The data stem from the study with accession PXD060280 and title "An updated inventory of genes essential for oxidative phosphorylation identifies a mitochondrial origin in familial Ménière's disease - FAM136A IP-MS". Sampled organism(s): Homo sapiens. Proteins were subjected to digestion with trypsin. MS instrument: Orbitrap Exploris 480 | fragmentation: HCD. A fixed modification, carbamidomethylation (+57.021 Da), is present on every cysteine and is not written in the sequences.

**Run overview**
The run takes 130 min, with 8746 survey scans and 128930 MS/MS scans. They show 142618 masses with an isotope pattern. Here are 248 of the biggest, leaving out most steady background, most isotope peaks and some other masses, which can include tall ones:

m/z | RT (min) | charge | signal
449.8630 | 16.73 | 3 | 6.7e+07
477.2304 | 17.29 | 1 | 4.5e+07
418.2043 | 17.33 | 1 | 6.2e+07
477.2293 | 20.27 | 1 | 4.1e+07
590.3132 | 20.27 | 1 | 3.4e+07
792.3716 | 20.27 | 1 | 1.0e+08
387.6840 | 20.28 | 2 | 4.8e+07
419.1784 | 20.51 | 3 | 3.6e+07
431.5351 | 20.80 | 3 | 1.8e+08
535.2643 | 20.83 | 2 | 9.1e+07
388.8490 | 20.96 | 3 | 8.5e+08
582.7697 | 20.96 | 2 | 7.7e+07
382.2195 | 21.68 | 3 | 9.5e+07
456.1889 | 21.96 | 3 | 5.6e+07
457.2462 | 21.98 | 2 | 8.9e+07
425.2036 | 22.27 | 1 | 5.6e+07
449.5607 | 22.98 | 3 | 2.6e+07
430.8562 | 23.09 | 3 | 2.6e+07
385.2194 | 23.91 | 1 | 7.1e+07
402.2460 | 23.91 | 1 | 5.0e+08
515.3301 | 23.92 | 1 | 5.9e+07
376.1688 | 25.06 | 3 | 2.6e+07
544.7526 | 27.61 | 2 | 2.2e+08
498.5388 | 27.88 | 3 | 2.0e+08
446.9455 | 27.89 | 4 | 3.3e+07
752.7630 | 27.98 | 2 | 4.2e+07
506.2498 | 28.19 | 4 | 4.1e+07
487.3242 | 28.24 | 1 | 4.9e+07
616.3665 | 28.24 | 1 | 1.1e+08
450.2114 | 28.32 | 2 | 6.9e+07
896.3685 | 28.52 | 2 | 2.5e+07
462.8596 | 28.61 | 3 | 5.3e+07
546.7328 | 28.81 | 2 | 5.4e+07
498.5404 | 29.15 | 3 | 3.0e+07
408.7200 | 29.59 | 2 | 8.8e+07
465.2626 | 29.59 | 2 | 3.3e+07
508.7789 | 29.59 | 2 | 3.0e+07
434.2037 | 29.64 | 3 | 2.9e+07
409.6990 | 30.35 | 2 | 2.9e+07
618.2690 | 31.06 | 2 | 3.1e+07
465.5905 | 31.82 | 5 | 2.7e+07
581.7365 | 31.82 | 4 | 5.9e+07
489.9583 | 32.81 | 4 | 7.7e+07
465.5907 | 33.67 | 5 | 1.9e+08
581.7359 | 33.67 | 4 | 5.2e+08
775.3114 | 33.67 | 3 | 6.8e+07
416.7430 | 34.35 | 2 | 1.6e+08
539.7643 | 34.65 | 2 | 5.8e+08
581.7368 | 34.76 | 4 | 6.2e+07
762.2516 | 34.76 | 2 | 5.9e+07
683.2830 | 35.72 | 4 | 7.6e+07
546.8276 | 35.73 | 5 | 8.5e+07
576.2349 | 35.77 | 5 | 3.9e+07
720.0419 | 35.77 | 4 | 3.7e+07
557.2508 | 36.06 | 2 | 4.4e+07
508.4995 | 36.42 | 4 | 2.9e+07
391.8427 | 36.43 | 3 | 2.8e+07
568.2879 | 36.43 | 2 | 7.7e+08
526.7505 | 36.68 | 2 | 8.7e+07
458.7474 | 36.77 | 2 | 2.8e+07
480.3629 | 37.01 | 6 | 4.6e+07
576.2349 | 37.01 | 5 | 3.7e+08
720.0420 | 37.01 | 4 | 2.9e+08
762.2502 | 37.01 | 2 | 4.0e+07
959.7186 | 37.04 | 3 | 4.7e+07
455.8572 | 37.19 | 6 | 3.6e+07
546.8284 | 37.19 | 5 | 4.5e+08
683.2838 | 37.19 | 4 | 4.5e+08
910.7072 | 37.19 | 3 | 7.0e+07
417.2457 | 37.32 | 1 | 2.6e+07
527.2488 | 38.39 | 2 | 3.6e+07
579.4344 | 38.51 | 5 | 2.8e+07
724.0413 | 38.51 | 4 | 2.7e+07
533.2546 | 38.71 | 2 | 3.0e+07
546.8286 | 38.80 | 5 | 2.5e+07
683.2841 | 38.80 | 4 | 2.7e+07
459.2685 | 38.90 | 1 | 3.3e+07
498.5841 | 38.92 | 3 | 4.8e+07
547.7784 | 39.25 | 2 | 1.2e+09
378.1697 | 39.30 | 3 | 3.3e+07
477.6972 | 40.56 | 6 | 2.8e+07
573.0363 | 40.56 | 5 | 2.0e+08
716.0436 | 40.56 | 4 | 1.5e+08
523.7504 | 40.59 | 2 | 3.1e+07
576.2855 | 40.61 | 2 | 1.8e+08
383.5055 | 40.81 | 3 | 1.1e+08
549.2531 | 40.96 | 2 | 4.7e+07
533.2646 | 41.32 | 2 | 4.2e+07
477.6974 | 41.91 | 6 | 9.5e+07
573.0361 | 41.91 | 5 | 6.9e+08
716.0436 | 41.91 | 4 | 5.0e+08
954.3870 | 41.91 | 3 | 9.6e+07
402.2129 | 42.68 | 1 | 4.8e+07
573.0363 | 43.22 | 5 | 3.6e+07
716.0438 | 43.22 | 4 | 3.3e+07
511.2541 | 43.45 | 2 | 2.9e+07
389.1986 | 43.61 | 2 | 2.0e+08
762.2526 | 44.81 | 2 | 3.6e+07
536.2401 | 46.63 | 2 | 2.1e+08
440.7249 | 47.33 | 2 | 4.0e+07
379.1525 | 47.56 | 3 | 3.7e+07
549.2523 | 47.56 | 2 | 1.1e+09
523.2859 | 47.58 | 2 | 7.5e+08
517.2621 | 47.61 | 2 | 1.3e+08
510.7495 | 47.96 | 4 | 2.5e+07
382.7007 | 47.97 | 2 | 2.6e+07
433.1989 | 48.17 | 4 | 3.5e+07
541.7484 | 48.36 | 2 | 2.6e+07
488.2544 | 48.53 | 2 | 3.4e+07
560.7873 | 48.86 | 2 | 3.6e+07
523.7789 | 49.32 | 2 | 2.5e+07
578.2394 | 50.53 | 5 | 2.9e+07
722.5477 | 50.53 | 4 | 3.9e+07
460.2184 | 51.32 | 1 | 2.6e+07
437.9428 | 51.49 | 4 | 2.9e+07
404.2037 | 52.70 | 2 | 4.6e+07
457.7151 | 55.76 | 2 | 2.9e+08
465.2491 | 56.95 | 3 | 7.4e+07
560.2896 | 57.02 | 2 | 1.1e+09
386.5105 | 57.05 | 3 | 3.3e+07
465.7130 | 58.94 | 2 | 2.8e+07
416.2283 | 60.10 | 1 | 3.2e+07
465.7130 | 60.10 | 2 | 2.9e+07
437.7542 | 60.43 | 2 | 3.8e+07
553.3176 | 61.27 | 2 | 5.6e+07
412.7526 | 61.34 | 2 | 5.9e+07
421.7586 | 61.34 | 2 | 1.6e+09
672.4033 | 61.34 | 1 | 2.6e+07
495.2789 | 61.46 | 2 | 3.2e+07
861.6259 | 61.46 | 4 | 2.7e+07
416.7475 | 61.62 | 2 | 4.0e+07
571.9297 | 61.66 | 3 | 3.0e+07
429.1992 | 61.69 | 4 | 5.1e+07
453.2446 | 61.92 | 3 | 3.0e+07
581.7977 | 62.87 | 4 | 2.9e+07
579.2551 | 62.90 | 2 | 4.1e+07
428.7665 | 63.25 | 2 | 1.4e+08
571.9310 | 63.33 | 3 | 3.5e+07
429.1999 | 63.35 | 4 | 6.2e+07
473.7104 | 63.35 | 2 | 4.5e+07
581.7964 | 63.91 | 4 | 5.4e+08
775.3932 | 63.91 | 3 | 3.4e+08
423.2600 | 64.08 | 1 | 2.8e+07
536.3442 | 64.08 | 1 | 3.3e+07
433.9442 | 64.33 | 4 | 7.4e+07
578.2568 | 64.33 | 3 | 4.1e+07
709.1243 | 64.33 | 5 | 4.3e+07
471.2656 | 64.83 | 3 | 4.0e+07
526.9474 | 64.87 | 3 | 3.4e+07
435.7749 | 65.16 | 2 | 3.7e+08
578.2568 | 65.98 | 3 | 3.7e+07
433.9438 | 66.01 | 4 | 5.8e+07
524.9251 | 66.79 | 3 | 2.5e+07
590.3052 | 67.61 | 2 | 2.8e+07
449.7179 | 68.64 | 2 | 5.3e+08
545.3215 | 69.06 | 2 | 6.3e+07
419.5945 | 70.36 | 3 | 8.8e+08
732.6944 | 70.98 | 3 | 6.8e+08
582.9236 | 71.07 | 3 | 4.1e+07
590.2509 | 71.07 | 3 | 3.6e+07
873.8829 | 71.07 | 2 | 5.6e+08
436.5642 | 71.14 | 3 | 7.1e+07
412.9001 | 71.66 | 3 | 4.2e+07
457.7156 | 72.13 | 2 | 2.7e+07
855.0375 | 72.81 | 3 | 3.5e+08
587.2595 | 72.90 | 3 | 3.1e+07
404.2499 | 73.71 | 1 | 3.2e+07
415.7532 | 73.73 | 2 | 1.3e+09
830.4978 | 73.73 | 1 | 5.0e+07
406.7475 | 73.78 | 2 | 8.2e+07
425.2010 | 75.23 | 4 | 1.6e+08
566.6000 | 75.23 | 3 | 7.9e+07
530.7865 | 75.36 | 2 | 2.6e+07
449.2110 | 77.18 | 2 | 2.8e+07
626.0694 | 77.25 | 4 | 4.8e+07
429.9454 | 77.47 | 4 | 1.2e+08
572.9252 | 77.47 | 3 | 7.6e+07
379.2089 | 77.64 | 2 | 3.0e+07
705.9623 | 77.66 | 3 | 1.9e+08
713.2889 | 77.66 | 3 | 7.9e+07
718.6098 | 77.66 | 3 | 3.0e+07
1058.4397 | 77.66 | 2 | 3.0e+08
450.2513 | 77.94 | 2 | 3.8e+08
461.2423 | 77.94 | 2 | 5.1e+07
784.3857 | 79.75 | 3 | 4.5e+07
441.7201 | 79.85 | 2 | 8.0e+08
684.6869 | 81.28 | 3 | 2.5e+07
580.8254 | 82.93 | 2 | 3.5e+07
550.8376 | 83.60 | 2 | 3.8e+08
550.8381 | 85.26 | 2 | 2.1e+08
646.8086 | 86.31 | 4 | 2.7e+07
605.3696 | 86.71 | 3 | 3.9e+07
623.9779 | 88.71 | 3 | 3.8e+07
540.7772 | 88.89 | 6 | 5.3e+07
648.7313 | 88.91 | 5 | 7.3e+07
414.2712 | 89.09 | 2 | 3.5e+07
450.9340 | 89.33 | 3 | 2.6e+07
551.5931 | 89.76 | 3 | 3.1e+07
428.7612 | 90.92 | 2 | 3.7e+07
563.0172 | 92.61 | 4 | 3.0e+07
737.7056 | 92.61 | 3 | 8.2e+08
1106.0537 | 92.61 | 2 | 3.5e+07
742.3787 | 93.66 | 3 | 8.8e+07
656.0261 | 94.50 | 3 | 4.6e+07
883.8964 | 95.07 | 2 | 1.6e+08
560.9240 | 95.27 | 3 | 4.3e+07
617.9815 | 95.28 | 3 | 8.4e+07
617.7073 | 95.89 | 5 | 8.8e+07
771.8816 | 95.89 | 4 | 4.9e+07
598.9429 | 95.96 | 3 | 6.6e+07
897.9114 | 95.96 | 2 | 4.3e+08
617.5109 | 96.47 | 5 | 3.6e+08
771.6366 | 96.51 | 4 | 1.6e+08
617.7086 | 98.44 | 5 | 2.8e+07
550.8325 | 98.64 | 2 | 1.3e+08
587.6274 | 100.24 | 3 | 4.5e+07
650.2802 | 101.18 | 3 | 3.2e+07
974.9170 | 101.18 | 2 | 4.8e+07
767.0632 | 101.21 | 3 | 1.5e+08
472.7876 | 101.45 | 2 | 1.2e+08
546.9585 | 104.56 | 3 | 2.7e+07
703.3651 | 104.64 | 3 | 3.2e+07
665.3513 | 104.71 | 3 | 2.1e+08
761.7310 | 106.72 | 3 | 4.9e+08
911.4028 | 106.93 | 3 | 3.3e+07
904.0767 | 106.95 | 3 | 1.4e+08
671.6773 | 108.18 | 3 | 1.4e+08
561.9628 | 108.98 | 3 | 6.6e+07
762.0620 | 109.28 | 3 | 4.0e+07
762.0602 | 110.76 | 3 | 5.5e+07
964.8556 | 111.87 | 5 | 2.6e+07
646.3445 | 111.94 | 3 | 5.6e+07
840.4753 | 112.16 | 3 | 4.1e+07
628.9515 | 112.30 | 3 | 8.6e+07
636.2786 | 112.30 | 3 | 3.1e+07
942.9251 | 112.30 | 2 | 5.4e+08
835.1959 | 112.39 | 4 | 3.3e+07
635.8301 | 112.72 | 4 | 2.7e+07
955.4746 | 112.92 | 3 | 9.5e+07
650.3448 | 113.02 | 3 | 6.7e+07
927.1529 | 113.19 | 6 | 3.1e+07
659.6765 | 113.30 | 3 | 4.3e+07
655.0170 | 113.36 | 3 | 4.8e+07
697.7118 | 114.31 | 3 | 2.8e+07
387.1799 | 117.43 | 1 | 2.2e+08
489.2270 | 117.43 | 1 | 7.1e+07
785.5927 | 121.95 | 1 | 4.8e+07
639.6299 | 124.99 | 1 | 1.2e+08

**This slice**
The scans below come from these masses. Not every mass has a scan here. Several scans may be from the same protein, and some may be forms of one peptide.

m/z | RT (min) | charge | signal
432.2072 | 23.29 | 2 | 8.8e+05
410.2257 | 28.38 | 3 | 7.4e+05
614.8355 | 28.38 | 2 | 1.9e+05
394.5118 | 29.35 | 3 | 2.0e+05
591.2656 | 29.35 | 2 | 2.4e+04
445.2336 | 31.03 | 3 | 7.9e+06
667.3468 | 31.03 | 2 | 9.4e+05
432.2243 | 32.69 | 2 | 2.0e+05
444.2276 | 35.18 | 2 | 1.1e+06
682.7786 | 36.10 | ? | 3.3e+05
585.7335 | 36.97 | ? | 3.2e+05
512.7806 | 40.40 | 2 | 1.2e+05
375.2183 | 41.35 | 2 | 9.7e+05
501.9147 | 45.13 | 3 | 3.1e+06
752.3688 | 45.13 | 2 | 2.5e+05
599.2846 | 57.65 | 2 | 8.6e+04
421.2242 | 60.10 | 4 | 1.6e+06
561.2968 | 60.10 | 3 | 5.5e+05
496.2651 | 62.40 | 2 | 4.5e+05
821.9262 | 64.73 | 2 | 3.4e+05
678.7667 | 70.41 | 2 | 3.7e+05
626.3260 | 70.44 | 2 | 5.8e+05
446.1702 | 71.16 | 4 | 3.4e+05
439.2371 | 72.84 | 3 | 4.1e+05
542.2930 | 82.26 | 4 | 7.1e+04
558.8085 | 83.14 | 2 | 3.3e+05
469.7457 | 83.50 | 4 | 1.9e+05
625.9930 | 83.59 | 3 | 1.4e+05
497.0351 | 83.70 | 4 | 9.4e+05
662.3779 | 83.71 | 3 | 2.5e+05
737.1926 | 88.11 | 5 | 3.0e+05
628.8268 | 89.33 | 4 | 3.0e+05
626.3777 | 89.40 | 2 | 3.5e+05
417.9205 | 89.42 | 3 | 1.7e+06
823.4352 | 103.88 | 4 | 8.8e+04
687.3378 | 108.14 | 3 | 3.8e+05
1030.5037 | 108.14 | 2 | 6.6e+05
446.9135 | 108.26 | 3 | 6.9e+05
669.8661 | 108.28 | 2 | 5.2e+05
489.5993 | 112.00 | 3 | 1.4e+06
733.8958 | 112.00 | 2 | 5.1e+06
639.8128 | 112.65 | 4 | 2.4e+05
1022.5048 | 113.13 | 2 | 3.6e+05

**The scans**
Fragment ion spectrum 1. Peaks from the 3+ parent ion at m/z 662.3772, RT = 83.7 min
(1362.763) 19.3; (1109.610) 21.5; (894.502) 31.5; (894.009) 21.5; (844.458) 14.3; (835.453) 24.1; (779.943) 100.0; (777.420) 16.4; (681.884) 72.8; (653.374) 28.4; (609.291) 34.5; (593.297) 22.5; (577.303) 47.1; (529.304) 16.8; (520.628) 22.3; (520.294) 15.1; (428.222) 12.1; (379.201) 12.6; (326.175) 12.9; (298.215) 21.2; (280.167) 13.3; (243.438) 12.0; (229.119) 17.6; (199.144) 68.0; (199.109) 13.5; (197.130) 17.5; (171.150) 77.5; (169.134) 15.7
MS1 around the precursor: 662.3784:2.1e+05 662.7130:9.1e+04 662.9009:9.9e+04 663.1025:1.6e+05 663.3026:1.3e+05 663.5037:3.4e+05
Likeliest peptide: VVVEPVGPVGFKPETFRK, high
From: Large ribosomal subunit protein mL37 (MRPL37, Q9BZE1)
Labelled peaks:
169.134: internal PV-CO
171.150: a2+
197.130: internal PV
199.144: b2+
229.119: internal VE
298.215: b3+
326.175: internal VEP
653.374: b13++
681.884: y12++
777.420: y6+
779.943: y14++
835.453: y15-H2O++
844.458: y15++
894.009: y16++
1109.610: y9+
1362.763: y12+

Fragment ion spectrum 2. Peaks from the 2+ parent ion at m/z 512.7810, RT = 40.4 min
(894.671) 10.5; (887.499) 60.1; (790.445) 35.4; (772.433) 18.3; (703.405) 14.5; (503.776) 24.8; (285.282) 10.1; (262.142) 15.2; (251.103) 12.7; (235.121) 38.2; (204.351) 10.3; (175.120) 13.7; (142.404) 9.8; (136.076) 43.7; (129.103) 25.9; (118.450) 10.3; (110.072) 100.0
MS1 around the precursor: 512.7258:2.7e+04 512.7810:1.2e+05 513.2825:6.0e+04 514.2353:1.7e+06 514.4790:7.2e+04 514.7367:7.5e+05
Likeliest peptide: HPSTNSLLR, high
From: NADH dehydrogenase [ubiquinone] 1 alpha subcomplex assembly factor 4 (NDUFAF4, Q9P032)
Labelled peaks:
110.072: imm(H)
175.120: y1+
235.121: b2+
503.776: precursor-H2O++
703.405: y6+
772.433: y7-H2O+
790.445: y7+
887.499: y8+

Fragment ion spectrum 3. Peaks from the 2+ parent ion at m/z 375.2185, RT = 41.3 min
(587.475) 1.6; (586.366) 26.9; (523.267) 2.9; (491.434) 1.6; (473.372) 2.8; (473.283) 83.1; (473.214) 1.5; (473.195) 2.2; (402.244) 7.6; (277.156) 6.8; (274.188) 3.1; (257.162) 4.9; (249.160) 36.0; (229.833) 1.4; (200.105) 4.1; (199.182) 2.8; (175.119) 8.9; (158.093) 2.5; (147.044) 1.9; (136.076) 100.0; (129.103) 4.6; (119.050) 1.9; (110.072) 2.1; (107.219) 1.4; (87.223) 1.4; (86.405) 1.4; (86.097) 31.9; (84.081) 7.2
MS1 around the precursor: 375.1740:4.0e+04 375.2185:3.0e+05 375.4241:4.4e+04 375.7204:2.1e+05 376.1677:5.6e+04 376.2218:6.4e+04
Likeliest peptide: LYAIGGR, very low / IYALGGR, very low / LYALGGR, very low
From: Kelch-like protein 4 (KLHL4, Q9C0H6) (or a close relative), if the peptide is right
Labelled peaks, assuming the first:
86.097: imm(L/I)
136.076: imm(Y)
158.093: y1-NH3+
175.119: y1+
249.160: a2+
277.156: b2+
402.244: y4+
473.283: y5+

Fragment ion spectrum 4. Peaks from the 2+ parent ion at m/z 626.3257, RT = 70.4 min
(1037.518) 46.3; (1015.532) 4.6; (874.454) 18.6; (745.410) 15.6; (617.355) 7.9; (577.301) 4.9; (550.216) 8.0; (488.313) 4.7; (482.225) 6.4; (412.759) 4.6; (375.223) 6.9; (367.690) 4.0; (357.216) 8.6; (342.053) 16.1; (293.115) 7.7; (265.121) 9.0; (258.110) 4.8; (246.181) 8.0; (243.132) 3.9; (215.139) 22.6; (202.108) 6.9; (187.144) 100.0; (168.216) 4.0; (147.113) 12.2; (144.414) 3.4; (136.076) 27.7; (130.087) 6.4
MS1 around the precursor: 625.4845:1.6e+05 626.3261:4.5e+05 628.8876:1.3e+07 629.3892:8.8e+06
Likeliest peptide: TLYEQEIEVK, very high
From: Procollagen galactosyltransferase 2 (COLGALT2, Q8IYK4)
Labelled peaks:
130.087: y1-NH3+
136.076: imm(Y)
147.113: y1+
187.144: a2+
215.139: b2+
243.132: internal EI
246.181: y2+
258.110: internal EQ
265.121: internal YE-CO
293.115: internal YE
357.216: y3-H2O+
375.223: y3+
488.313: y4+
550.216: internal YEQE
617.355: y5+
745.410: y6+
874.454: y7+
1037.518: y8+

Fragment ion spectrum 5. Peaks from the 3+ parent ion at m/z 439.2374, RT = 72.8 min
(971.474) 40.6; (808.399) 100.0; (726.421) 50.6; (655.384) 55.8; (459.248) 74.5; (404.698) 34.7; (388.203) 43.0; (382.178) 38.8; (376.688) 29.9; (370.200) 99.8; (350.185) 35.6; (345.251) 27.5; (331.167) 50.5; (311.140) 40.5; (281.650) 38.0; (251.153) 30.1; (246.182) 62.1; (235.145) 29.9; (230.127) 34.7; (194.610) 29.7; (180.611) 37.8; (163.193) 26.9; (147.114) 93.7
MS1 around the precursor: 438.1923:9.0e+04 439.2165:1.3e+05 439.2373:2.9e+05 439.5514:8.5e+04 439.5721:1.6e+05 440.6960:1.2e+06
Likeliest peptide: HLHAMAFYVVK, very high
From: Mitochondrial assembly of ribosomal large subunit protein 1 (MALSU1, Q96EH3)
Labelled peaks:
147.114: y1+
194.610: b3++
230.127: b4++
246.182: y2+
251.153: b2+
311.140: internal FY
331.167: b6++
345.251: y3+
370.200: b3-H2O+
382.178: internal AFY
404.698: b7++
459.248: b4+
655.384: y5+
726.421: y6+
808.399: b7+

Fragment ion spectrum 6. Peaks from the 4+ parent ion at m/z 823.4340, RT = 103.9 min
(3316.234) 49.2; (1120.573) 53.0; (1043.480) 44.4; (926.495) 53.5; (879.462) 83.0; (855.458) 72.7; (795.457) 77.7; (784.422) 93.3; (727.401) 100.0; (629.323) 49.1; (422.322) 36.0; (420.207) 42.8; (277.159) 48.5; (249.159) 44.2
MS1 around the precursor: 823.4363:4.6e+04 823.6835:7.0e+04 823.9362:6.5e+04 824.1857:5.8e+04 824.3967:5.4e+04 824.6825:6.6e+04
Likeliest peptide: IYPVGYFTKENPVKGSPGVPSFAAGPPISEGK, low
From: Corneodesmosin (CDSN, Q15517), if the peptide is right
Labelled peaks:
249.159: a2+
277.159: b2+
420.207: y4+
629.323: y13++
727.401: y7+
784.422: y8+
855.458: y9+
926.495: y10+

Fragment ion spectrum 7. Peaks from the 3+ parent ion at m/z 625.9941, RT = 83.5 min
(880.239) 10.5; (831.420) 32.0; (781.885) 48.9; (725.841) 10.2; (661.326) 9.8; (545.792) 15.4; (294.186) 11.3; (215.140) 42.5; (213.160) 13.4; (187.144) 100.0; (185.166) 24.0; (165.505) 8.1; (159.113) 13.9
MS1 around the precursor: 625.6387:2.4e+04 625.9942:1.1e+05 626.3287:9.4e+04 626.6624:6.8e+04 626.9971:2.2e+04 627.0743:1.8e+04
Likeliest peptide: TLVIEDDVRFEHQFK, high
From: Procollagen galactosyltransferase 2 (COLGALT2, Q8IYK4)
Labelled peaks:
185.166: internal LV-CO
187.144: a2+
213.160: internal LV
215.140: b2+
294.186: y2+
545.792: y8++
781.885: y12++
831.420: y13++

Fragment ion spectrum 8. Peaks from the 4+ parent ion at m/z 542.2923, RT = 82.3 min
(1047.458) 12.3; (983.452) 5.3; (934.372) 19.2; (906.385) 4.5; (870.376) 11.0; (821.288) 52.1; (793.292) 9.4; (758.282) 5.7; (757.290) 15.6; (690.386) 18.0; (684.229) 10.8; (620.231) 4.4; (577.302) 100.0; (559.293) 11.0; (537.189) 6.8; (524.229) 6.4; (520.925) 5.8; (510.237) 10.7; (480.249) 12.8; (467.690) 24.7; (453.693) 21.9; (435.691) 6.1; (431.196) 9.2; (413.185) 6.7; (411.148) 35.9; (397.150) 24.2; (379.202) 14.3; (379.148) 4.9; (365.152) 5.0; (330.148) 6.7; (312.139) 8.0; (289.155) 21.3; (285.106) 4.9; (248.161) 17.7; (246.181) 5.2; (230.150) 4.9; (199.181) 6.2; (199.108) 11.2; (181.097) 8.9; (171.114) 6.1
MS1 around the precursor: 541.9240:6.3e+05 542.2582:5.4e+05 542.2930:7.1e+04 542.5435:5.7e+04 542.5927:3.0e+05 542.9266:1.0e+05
Likeliest peptide: LGKDAVEDLESVGKGAVHDVK, low
From: Dermcidin (DCD, P81605), if the peptide is right
Labelled peaks:
171.114: b2+
199.108: b4-NH3++
246.181: y2+
480.249: y4-H2O+

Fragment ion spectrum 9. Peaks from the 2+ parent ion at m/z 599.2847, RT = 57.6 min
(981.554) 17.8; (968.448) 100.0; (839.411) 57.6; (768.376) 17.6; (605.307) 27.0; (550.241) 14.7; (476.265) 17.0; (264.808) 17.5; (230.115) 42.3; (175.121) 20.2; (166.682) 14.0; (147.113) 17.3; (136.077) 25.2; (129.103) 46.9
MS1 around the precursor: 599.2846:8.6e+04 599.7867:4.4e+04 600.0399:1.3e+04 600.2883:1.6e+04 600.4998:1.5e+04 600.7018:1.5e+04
Likeliest peptide: TQEAYEMAVR, very high
From: Pseudouridylate synthase TRUB2, mitochondrial (TRUB2, O95900)
Labelled peaks:
136.077: imm(Y)
175.121: y1+
230.115: b2+
476.265: y4+
605.307: y5+
768.376: y6+
839.411: y7+
968.448: y8+

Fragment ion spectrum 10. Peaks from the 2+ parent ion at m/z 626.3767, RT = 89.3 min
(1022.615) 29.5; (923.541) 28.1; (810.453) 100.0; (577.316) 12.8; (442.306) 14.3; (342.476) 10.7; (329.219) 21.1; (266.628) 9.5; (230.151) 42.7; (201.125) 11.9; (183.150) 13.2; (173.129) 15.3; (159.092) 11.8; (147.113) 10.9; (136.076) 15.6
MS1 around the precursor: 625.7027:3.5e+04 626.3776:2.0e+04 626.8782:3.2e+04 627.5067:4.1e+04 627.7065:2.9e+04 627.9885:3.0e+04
Likeliest peptide: TKVIPYVRYL, high
From: Alpha-S2-casein (CSN1S2, P02663, Bos taurus), a common contaminant
Labelled peaks:
136.076: imm(Y)
230.151: b2+
329.219: b3+
442.306: b4+
810.453: y6+
923.541: y7+
1022.615: y8+

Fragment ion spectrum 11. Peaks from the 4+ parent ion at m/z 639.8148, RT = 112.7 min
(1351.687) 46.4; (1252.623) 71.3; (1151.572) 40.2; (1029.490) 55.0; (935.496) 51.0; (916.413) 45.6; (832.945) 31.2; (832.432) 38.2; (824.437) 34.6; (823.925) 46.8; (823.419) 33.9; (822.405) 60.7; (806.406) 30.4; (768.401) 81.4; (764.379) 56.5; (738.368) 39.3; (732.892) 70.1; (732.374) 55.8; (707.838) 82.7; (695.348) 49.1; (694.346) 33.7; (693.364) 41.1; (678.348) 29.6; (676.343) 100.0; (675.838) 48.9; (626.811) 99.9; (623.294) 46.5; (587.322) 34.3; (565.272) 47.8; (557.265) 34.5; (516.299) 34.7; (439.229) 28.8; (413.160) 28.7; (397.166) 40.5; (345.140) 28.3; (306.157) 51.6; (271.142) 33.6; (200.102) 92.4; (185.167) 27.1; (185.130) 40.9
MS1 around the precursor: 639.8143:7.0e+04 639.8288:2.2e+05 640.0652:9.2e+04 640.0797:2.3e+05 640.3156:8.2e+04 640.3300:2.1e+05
Likeliest peptide: (ac)-SNTQAERSIIGMIDM(ox)FHKYTR, high / (ac)-SNTQAERSIIGM(ox)IDMFHKYTR, very low
From: Protein S100-A7 (S100A7, P31151)
Labelled peaks, assuming the first:
345.140: b3+
439.229: y3+
557.265: y8++
675.838: y11-CH4SO++
695.348: y17+++
707.838: y11++
732.374: y12-CH4SO++
764.379: y12++
916.413: b8+
1029.490: b9+

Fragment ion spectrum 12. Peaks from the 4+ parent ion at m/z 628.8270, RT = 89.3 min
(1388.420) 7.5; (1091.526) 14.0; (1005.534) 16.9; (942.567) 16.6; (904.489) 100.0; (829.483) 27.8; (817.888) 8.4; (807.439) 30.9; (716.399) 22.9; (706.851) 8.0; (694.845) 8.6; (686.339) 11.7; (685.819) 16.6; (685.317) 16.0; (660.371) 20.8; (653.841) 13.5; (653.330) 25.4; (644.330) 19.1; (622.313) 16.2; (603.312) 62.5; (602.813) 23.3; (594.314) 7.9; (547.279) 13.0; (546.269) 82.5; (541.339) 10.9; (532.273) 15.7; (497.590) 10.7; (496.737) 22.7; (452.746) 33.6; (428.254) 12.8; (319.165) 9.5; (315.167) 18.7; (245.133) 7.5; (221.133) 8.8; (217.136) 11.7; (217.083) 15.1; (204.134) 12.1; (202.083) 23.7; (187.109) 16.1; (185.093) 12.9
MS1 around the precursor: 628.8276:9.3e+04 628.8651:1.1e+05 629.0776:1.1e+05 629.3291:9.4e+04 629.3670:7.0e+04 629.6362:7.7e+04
Likeliest peptide: HFSIHPDTGVITTTTPFLDREK, high
From: Desmocollin-1 (DSC1, Q08554)
Labelled peaks:
217.083: internal DT
452.746: y7++
496.737: b9++
546.269: b10++
547.279: y4+
594.314: a5+
602.813: b11++
622.313: b5+
644.330: b12-H2O++
653.330: b12++
660.371: y5+
694.845: b13-H2O++
807.439: y6+
904.489: y7+
1005.534: y8+
1091.526: b10+
Probably mixed in: SNILLLGPTGSGK [z=2] - b2+ 202.083, y2+ 204.134, b3+ 315.167, b4+ 428.254, b5+ 541.339, y7+ 603.312, y8+ 716.399, y9+ 829.483, y10+ 942.567

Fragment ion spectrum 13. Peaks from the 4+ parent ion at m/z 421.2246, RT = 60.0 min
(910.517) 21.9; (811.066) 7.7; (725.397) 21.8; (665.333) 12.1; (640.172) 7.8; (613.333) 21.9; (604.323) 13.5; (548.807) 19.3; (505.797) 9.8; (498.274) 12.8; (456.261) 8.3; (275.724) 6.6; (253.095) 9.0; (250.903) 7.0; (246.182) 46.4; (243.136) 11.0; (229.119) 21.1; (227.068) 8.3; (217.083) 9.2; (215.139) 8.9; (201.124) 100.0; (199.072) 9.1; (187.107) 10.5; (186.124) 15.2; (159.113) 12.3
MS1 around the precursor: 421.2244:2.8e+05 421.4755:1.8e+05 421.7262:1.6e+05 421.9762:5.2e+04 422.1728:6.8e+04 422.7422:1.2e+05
Likeliest peptide: VEDLESVGKGAVHDVK, high
From: Dermcidin (DCD, P81605)
Labelled peaks:
159.113: internal SV-CO
186.124: internal GK
187.107: internal SV
199.072: internal ES-H2O
201.124: a2+
215.139: internal LE-CO
217.083: internal ES
229.119: b2+
243.136: internal LE
246.182: y2+
253.095: internal HD
498.274: y4+
548.807: y11++
604.323: y12-H2O++
613.333: y12++
725.397: y7+
910.517: y9+

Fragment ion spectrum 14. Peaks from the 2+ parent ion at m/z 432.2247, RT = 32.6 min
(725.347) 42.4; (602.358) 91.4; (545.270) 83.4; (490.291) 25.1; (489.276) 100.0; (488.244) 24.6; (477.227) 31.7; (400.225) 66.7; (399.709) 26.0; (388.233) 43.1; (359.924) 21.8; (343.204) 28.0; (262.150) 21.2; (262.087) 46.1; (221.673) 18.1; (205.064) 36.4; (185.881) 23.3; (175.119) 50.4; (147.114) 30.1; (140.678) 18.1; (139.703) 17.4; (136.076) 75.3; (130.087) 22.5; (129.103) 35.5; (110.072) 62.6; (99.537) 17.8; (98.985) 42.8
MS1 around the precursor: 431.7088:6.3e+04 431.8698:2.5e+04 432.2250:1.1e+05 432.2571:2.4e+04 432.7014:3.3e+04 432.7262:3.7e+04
Likeliest peptide: M(ox)GGLLNSR, very high
From: Vitamin D 25-hydroxylase (CYP2R1, Q6VVX0)
Labelled peaks:
175.119: y1+
205.064: b2+
262.087: b3+
262.150: y2+
400.225: precursor-CH4SO++
488.244: b5+
489.276: y4+
602.358: y5+

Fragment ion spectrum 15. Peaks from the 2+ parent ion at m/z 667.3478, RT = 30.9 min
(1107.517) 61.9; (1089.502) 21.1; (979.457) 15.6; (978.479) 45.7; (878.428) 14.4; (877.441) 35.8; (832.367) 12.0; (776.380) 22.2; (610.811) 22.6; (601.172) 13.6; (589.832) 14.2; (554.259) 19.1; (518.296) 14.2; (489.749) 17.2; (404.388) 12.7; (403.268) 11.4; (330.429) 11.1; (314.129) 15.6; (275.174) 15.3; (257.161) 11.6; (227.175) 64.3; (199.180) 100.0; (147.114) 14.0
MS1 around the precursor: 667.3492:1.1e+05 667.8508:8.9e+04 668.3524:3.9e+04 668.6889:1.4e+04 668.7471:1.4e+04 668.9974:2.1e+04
Likeliest peptide: LLETTEEDKQK, very high
From: tRNA methyltransferase 10 homolog C (TRMT10C, Q7L0Y3)
Labelled peaks:
147.114: y1+
199.180: a2+
227.175: b2+
257.161: y2-H2O+
275.174: y2+
403.268: y3+
489.749: y8++
518.296: y4+
554.259: y9++
610.811: y10++
776.380: y6+
877.441: y7+
978.479: y8+
1089.502: y9-H2O+
1107.517: y9+

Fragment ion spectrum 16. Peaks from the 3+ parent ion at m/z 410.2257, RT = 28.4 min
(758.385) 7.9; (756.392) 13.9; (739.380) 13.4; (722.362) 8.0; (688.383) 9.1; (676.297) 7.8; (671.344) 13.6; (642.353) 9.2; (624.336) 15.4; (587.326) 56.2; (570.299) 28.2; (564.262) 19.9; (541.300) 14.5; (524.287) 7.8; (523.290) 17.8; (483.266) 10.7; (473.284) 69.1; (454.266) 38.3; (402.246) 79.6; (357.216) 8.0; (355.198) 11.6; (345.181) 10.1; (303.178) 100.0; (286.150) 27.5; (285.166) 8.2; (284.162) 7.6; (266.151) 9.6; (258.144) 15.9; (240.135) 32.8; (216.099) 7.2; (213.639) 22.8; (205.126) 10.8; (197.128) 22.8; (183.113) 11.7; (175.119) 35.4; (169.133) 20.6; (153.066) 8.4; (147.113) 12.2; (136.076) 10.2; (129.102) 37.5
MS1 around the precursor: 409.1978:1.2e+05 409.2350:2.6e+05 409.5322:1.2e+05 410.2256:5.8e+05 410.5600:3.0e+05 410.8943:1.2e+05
Likeliest peptide: KEPVSTNAVQR, very high
From: Pseudouridylate synthase RPUSD4, mitochondrial (RPUSD4, Q96CM3)
Labelled peaks:
169.133: internal PV-CO
175.119: y1+
197.128: internal PV
216.099: internal TN
240.135: b2-H2O+
258.144: b2+
266.151: internal PVS-H2O
284.162: internal PVS
285.166: y2-H2O+
286.150: y2-NH3+
303.178: y2+
355.198: b3+
402.246: y3+
454.266: b4+
473.284: y4+
523.290: b5-H2O+
541.300: b5+
570.299: y5-NH3+
587.326: y5+
624.336: b6-H2O+
671.344: y6-NH3+
756.392: b7+
758.385: y7-NH3+

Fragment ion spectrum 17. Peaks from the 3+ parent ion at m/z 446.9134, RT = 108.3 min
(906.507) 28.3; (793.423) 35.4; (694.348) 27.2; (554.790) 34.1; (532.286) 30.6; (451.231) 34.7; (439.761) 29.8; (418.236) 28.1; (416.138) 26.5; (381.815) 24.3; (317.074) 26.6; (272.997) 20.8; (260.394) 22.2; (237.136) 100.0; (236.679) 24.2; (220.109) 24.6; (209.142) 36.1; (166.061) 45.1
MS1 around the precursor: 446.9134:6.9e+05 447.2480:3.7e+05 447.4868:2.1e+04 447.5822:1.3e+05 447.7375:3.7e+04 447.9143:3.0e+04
Likeliest peptide: VHDVKDVLDSVL, very high
From: Dermcidin (DCD, P81605)
Labelled peaks:
209.142: a2+
237.136: b2+
451.231: b4+
554.790: b10++
694.348: b6+
793.423: b7+
906.507: b8+

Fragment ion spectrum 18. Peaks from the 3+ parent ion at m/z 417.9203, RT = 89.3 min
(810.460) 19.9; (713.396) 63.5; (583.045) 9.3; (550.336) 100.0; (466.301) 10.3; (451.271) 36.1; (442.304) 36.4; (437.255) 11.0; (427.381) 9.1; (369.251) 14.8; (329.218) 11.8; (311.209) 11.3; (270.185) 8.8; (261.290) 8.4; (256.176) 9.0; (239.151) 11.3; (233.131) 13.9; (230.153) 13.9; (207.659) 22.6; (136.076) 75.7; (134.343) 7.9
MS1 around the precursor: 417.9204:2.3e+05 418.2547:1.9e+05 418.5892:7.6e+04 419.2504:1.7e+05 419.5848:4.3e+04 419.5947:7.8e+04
Same neutral mass as scan 10, in a different charge state and at about the same time. Shared peaks include that scan's b2+, b3+, b4+ and y6+.
Likeliest peptide: TKVIPYVRYL, very high
From: Alpha-S2-casein (CSN1S2, P02663, Bos taurus), a common contaminant
Labelled peaks:
136.076: imm(Y)
230.153: b2+
270.185: b5++
311.209: b3-H2O+
329.218: b3+
442.304: b4+
451.271: y3+
550.336: y4+
713.396: y5+
810.460: y6+

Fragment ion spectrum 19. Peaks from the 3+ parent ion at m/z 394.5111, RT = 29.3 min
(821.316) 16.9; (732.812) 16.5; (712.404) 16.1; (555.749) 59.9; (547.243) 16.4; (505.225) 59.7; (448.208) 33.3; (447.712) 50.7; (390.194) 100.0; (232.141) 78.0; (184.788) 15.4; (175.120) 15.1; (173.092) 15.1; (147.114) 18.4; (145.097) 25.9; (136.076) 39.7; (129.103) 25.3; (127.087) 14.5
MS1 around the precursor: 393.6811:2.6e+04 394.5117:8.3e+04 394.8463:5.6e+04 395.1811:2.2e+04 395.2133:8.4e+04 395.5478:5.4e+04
Likeliest peptide: ATDDFREDGR, very high
From: Pseudouridylate synthase TRUB2, mitochondrial (TRUB2, O95900)
Labelled peaks:
145.097: a2+
173.092: b2+
175.120: y1+
232.141: y2+
390.194: y6++
447.712: y7++
505.225: y8++
547.243: y9-NH3++
555.749: y9++

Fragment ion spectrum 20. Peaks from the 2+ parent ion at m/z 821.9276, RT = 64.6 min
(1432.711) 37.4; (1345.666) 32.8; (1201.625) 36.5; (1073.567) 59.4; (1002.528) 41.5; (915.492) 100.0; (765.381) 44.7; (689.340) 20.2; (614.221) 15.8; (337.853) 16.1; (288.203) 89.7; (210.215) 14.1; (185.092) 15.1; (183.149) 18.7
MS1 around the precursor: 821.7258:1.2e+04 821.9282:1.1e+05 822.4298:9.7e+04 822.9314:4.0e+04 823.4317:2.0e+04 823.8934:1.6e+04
Likeliest peptide: LPSGSGAASPTGSAVDIR, high
From: Neuroblast differentiation-associated protein AHNAK (AHNAK, Q09666)
Labelled peaks:
183.149: a2+
185.092: internal PS
288.203: y2+
765.381: y17++
915.492: y9+
1002.528: y10+
1073.567: y11+
1201.625: y13+
1345.666: y15+
1432.711: y16+

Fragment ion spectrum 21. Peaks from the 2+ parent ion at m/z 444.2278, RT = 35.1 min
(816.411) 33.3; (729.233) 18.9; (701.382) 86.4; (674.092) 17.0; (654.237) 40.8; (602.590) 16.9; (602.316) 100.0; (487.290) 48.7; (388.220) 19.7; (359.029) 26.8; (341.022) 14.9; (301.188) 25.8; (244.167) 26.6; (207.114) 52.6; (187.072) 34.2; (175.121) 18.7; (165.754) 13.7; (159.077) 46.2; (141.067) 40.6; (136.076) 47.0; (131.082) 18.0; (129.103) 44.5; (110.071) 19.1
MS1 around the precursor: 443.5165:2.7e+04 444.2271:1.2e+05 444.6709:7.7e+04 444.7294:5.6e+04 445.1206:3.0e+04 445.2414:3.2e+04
Likeliest peptide: ADVDVSGPK, very high
From: Neuroblast differentiation-associated protein AHNAK (AHNAK, Q09666)
Labelled peaks:
129.103: y1-H2O+
159.077: a2+
187.072: b2+
244.167: y2+
301.188: y3+
388.220: y4+
487.290: y5+
602.316: y6+
701.382: y7+
816.411: y8+

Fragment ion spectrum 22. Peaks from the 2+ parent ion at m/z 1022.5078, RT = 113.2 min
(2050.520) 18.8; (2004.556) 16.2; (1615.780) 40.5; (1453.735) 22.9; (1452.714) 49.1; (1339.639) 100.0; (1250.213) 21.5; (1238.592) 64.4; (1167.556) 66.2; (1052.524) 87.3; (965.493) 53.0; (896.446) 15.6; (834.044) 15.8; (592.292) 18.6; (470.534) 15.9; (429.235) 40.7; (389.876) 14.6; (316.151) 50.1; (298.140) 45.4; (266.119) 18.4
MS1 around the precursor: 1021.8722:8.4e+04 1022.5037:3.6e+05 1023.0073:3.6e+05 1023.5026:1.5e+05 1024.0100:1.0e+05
Likeliest peptide: DSIIYLTADSPNVMTTFR, high
From: tRNA methyltransferase 10 homolog C (TRMT10C, Q7L0Y3)
Labelled peaks:
298.140: b3-H2O+
316.151: b3+
429.235: b4+
592.292: b5+
965.493: y8+
1052.524: y9+
1167.556: y10+
1238.592: y11+
1339.639: y12+
1452.714: y13+
1615.780: y14+

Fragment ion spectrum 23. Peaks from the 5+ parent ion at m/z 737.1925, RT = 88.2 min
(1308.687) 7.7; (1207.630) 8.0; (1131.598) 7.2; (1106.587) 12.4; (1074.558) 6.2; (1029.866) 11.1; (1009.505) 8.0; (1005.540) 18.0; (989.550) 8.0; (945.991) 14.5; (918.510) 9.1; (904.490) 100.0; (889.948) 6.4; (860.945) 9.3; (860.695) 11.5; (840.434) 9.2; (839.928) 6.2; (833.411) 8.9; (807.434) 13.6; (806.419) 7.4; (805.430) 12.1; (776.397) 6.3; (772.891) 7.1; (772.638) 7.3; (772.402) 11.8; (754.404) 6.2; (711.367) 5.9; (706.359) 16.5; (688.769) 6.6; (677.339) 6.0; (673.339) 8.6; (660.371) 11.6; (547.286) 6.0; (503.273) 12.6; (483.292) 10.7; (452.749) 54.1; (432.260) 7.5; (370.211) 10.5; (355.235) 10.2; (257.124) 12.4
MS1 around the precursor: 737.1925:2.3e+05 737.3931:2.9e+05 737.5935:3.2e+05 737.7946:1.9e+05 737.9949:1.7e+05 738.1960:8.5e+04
Compared with scan 12, the neutral mass is about 1169.65 Da heavier. The peaks in common include scan 12's y4+, y5+, y6+, y7+, y7++ and y8+.
Likeliest peptide: ILQQIPDHPKHFSIHPDTGVITTTTPFLDREK, high
From: Desmocollin-1 (DSC1, Q08554)
Labelled peaks:
257.124: internal QQ
355.235: b3+
370.211: internal LQQ
432.260: y3+
452.749: y7++
483.292: b4+
503.273: y8++
547.286: y4+
660.371: y5+
754.404: b20+++
807.434: y6+
904.490: y7+
945.991: y17++
1005.540: y8+
1106.587: y9+
1207.630: y10+
1308.687: y11+

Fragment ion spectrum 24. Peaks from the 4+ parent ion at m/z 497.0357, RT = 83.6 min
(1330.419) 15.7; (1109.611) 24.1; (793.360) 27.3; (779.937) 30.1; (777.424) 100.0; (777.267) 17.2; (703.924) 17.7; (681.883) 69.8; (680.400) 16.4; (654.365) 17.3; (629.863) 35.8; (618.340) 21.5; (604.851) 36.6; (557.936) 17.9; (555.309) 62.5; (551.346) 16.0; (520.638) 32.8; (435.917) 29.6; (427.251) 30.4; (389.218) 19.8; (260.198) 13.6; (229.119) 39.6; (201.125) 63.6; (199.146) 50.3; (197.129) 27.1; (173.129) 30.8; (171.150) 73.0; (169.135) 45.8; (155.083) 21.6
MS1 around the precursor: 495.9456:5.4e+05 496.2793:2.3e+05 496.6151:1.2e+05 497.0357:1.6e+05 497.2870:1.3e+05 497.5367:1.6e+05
The same neutral mass as scan 1, at another charge and at about the same time. Shared peaks include scan 1's b2+, y6+, y9+, y12++ and y14++.
Likeliest peptide: VVVEPVGPVGFKPETFRK, high
From: Large ribosomal subunit protein mL37 (MRPL37, Q9BZE1)
Labelled peaks:
155.083: internal GP
169.135: internal PV-CO
171.150: a2+
197.129: internal PV
199.146: b2+
201.125: internal VE-CO
229.119: internal VE
389.218: y6++
427.251: b4+
435.917: y11+++
555.309: y9++
604.851: b12++
680.400: b7+
681.883: y12++
777.424: y6+
779.937: y14++
1109.611: y9+

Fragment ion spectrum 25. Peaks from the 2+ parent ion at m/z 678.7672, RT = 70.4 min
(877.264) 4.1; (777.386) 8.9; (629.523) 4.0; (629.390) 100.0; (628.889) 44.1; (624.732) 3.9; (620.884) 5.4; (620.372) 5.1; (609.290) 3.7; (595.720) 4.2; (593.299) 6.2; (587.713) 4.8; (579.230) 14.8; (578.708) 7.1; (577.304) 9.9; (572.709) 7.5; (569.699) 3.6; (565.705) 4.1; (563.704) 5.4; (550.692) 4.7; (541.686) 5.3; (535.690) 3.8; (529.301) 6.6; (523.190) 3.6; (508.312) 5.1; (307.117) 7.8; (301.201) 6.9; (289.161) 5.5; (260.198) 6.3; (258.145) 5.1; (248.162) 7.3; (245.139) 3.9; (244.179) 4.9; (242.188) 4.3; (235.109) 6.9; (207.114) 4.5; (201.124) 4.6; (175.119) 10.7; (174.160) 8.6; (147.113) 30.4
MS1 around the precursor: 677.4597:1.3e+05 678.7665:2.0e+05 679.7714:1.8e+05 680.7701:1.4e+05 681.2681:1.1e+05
Likeliest peptide: unknown

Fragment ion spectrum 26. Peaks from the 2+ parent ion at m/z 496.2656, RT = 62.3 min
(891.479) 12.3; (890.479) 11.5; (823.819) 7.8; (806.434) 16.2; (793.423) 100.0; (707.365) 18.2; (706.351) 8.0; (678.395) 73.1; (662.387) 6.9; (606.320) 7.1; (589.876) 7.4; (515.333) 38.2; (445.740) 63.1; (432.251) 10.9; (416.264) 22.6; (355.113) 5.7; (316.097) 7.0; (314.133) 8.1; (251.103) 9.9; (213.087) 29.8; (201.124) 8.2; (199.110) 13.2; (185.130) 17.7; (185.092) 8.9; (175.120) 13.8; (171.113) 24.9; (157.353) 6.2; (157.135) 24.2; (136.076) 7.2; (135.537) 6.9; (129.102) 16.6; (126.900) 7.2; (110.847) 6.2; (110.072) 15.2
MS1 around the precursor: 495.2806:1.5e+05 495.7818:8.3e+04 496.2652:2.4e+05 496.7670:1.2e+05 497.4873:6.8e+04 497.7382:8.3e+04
Likeliest peptide: TPDYVQIR, very high
From: Procollagen galactosyltransferase 2 (COLGALT2, Q8IYK4)
Labelled peaks:
136.076: imm(Y)
171.113: a2+
175.120: y1+
185.092: internal PD-CO
199.110: b2+
213.087: internal PD
314.133: b3+
416.264: y3+
445.740: y7++
515.333: y4+
678.395: y5+
793.423: y6+
890.479: y7+
891.479: y7+ isotope

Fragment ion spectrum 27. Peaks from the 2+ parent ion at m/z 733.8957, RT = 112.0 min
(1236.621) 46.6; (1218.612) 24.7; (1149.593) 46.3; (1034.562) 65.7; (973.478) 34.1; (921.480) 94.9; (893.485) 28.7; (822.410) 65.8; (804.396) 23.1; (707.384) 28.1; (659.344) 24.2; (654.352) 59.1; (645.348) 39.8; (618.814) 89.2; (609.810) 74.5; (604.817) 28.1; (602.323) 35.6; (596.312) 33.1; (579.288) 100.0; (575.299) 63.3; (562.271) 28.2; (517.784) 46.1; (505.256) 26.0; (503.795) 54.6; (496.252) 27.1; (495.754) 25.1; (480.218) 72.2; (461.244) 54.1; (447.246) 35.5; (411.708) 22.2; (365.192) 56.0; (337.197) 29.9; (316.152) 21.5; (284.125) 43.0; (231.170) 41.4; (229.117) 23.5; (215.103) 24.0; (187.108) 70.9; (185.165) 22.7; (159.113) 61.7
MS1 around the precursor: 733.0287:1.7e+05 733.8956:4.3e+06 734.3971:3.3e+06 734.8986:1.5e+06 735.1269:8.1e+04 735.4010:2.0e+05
Compared with scan 17, this peptide measures about 128.06 Da heavier. Moved by the same mass: that scan's b2+ to 365.192 (b4+ here), b4+ to 579.288 (b6+ here), b6+ to 822.410 (b8+ here), b7+ to 921.480 (b9+ here), b8+ to 1034.562 (b10+ here).
Likeliest peptide: GAVHDVKDVLDSVL, very high
From: Dermcidin (DCD, P81605)
Labelled peaks:
159.113: internal SV-CO
187.108: internal SV
215.103: internal DV
229.117: internal LD
231.170: y2+
316.152: internal LDS
337.197: a4+
365.192: b4+
411.708: b8++
461.244: b9++
480.218: b5+
517.784: b10++
575.299: b11++
579.288: b6+
609.810: b12-H2O++
618.814: b12++
659.344: b13-H2O++
707.384: b7+
804.396: b8-H2O+
822.410: b8+
893.485: a9+
921.480: b9+
1034.562: b10+
1149.593: b11+
1218.612: b12-H2O+
1236.621: b12+

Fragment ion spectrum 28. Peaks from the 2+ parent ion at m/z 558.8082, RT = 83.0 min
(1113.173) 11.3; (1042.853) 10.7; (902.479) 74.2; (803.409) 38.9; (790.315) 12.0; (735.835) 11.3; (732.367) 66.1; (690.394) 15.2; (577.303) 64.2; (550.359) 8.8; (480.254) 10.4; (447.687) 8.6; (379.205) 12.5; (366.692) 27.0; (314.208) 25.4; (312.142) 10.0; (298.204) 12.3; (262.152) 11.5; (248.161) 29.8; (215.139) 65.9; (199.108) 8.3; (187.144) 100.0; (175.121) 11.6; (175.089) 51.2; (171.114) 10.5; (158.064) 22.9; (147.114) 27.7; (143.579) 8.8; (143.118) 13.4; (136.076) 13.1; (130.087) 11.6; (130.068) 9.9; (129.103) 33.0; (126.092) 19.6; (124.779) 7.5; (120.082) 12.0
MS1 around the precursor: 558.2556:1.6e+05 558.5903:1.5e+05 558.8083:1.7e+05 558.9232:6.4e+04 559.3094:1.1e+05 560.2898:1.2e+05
Likeliest peptide: TIVAPMLESR, very high
From: Procollagen galactosyltransferase 2 (COLGALT2, Q8IYK4)
Labelled peaks:
143.118: internal VA-CO
171.114: internal VA
175.121: y1+
187.144: a2+
215.139: b2+
262.152: y2+
314.208: b3+
366.692: y6++
732.367: y6+
803.409: y7+
902.479: y8+

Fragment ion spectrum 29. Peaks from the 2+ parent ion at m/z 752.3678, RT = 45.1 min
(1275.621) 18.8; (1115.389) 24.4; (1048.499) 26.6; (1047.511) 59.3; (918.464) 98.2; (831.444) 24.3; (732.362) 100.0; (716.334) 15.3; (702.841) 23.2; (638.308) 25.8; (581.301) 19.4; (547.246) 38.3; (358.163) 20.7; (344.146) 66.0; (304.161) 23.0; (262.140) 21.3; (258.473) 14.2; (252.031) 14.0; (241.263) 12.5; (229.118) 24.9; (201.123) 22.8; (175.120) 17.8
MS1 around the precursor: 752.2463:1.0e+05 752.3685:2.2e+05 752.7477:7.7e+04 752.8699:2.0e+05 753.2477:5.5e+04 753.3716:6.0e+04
Likeliest peptide: VEDLESVGKGGEER, very high
From: a variant or close relative of Dermcidin (DCD, P81605)
Labelled peaks:
175.120: y1+
201.123: a2+
229.118: b2+
304.161: y2+
344.146: b3+
358.163: internal EDL
547.246: y5+
638.308: y12++
702.841: y13++
732.362: y7+
831.444: y8+
918.464: y9+
1047.511: y10+
1275.621: y12+

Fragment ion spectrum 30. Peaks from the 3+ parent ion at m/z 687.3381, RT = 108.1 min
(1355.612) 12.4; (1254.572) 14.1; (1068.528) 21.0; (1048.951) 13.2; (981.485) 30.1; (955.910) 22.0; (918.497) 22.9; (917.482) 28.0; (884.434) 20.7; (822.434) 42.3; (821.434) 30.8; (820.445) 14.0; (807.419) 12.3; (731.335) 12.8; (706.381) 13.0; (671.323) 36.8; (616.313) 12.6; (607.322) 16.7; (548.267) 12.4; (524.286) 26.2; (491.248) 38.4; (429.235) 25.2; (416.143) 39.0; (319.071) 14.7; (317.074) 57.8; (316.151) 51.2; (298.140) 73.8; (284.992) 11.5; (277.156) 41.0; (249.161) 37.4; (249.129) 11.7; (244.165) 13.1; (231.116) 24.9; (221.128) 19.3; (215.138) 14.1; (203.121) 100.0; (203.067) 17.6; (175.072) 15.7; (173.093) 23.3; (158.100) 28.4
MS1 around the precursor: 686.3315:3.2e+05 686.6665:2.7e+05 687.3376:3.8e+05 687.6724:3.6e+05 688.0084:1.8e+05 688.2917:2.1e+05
Against scan 22, the neutral mass is about 15.99 Da heavier. Recurring here: scan 22's b3+ and b4+. Shifted by that mass: that scan's y8+ to 981.485, y9+ to 1068.528, y11+ to 1254.572, y12+ to 1355.612.
Likeliest peptide: DSIIYLTADSPNVM(ox)TTFR, very high
From: tRNA methyltransferase 10 homolog C (TRMT10C, Q7L0Y3)
Labelled peaks:
175.072: a2+
203.067: b2+
298.140: b3-H2O+
316.151: b3+
429.235: b4+
491.248: y8++
524.286: y4+
607.322: y5-CH4SO+
671.323: y5+
884.434: y7+
917.482: y8-CH4SO+
981.485: y8+
1068.528: y9+
1254.572: y11+
1355.612: y12+

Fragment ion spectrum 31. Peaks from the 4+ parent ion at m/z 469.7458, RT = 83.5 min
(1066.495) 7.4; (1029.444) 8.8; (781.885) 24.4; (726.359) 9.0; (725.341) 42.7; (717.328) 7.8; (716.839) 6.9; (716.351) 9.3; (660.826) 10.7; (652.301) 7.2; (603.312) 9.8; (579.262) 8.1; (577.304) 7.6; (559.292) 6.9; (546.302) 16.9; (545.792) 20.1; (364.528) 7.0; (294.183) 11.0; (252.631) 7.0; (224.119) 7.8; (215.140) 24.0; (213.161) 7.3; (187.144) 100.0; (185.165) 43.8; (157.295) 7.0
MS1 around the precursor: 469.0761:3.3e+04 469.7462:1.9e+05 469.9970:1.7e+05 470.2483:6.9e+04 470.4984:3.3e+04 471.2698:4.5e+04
The same neutral mass as scan 7, in a different charge state and at about the same time. The peaks in common include that scan's b2+, y2+, y8++ and y12++.
Likeliest peptide: TLVIEDDVRFEHQFK, very high
From: Procollagen galactosyltransferase 2 (COLGALT2, Q8IYK4)
Labelled peaks:
185.165: internal LV-CO
187.144: a2+
213.161: internal LV
215.140: b2+
294.183: y2+
545.792: y8++
559.292: y4+
603.312: y9++
652.301: y10-NH3++
660.826: y10++
716.839: y11-NH3++
725.341: y11++
781.885: y12++

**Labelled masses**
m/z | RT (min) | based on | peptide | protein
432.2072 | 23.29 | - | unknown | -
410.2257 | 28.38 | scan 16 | KEPVSTNAVQR | RPUSD4
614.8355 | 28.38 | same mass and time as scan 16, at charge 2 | KEPVSTNAVQR | RPUSD4
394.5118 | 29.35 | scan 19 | ATDDFREDGR | TRUB2
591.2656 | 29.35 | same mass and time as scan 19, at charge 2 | ATDDFREDGR | TRUB2
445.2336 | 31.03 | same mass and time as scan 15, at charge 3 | LLETTEEDKQK | TRMT10C
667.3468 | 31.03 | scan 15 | LLETTEEDKQK | TRMT10C
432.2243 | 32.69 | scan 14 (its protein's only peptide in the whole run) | M(ox)GGLLNSR | CYP2R1 (rests on one peptide)
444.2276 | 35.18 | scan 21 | ADVDVSGPK | AHNAK
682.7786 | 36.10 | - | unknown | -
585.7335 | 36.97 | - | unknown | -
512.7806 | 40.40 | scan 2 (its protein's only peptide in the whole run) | HPSTNSLLR | NDUFAF4 (rests on one peptide)
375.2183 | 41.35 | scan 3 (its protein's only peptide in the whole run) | LYAIGGR (only a guess) | KLHL4 (or a close relative), if the peptide is right (rests on one peptide)
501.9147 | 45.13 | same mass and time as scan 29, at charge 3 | VEDLESVGKGGEER | a variant or close relative of DCD
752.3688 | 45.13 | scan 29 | VEDLESVGKGGEER | a variant or close relative of DCD
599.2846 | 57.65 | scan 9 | TQEAYEMAVR | TRUB2
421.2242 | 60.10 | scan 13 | VEDLESVGKGAVHDVK | DCD
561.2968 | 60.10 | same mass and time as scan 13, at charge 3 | VEDLESVGKGAVHDVK | DCD
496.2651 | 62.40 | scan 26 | TPDYVQIR | COLGALT2
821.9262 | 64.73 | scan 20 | LPSGSGAASPTGSAVDIR | AHNAK
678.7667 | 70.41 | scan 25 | unknown | -
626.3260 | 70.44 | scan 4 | TLYEQEIEVK | COLGALT2
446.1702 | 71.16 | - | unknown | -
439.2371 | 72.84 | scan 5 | HLHAMAFYVVK | MALSU1
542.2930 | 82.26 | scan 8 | LGKDAVEDLESVGKGAVHDVK (uncertain) | DCD, if the peptide is right
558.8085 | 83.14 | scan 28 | TIVAPMLESR | COLGALT2
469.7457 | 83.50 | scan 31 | TLVIEDDVRFEHQFK | COLGALT2
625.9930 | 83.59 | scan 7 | TLVIEDDVRFEHQFK | COLGALT2
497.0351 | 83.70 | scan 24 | VVVEPVGPVGFKPETFRK | MRPL37
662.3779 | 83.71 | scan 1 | VVVEPVGPVGFKPETFRK | MRPL37
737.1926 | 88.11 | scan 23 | ILQQIPDHPKHFSIHPDTGVITTTTPFLDREK | DSC1
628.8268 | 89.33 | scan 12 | HFSIHPDTGVITTTTPFLDREK | DSC1
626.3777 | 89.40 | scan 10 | TKVIPYVRYL | CSN1S2 of Bos taurus, a contaminant
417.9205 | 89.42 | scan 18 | TKVIPYVRYL | CSN1S2 of Bos taurus, a contaminant
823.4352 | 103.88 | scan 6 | IYPVGYFTKENPVKGSPGVPSFAAGPPISEGK (uncertain) | CDSN, if the peptide is right
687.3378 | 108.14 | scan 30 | DSIIYLTADSPNVM(ox)TTFR | TRMT10C
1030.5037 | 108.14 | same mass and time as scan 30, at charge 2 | DSIIYLTADSPNVM(ox)TTFR | TRMT10C
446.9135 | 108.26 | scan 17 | VHDVKDVLDSVL | DCD
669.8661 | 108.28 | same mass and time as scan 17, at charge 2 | VHDVKDVLDSVL | DCD
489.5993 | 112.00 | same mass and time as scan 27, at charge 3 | GAVHDVKDVLDSVL | DCD
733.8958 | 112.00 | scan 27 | GAVHDVKDVLDSVL | DCD
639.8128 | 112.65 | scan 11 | (ac)-SNTQAERSIIGMIDM(ox)FHKYTR (site uncertain) | S100A7
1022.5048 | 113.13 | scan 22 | DSIIYLTADSPNVMTTFR | TRMT10C

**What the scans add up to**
- Scans 4, 7, 26, 28 and 31: 4 peptides of Procollagen galactosyltransferase 2 (COLGALT2, Q8IYK4). These scans cover residues 187-196, 215-222, 362-371 and 432-446 of its 626 residues.
- Scans 9 and 19: 2 peptides of Pseudouridylate synthase TRUB2, mitochondrial (TRUB2, O95900). These scans cover residues 137-146 and 186-195 of its 331 residues.
- Scans 12 and 23: 2 peptides of Desmocollin-1 (DSC1, Q08554). These scans cover residues 283-314 of its 894 residues.
- Scans 13, 17, 27 and 29: 4 peptides of Dermcidin (DCD, P81605) or of its close relatives. Scan 8 may belong here too.
- Scans 15, 22 and 30: 2 peptides of tRNA methyltransferase 10 homolog C (TRMT10C, Q7L0Y3). These scans cover residues 165-175 and 285-302 of its 403 residues.
- Scans 20 and 21: 2 peptides of Neuroblast differentiation-associated protein AHNAK (AHNAK, Q09666). These scans cover residues 208-225 and 1409-1417 of its 5890 residues.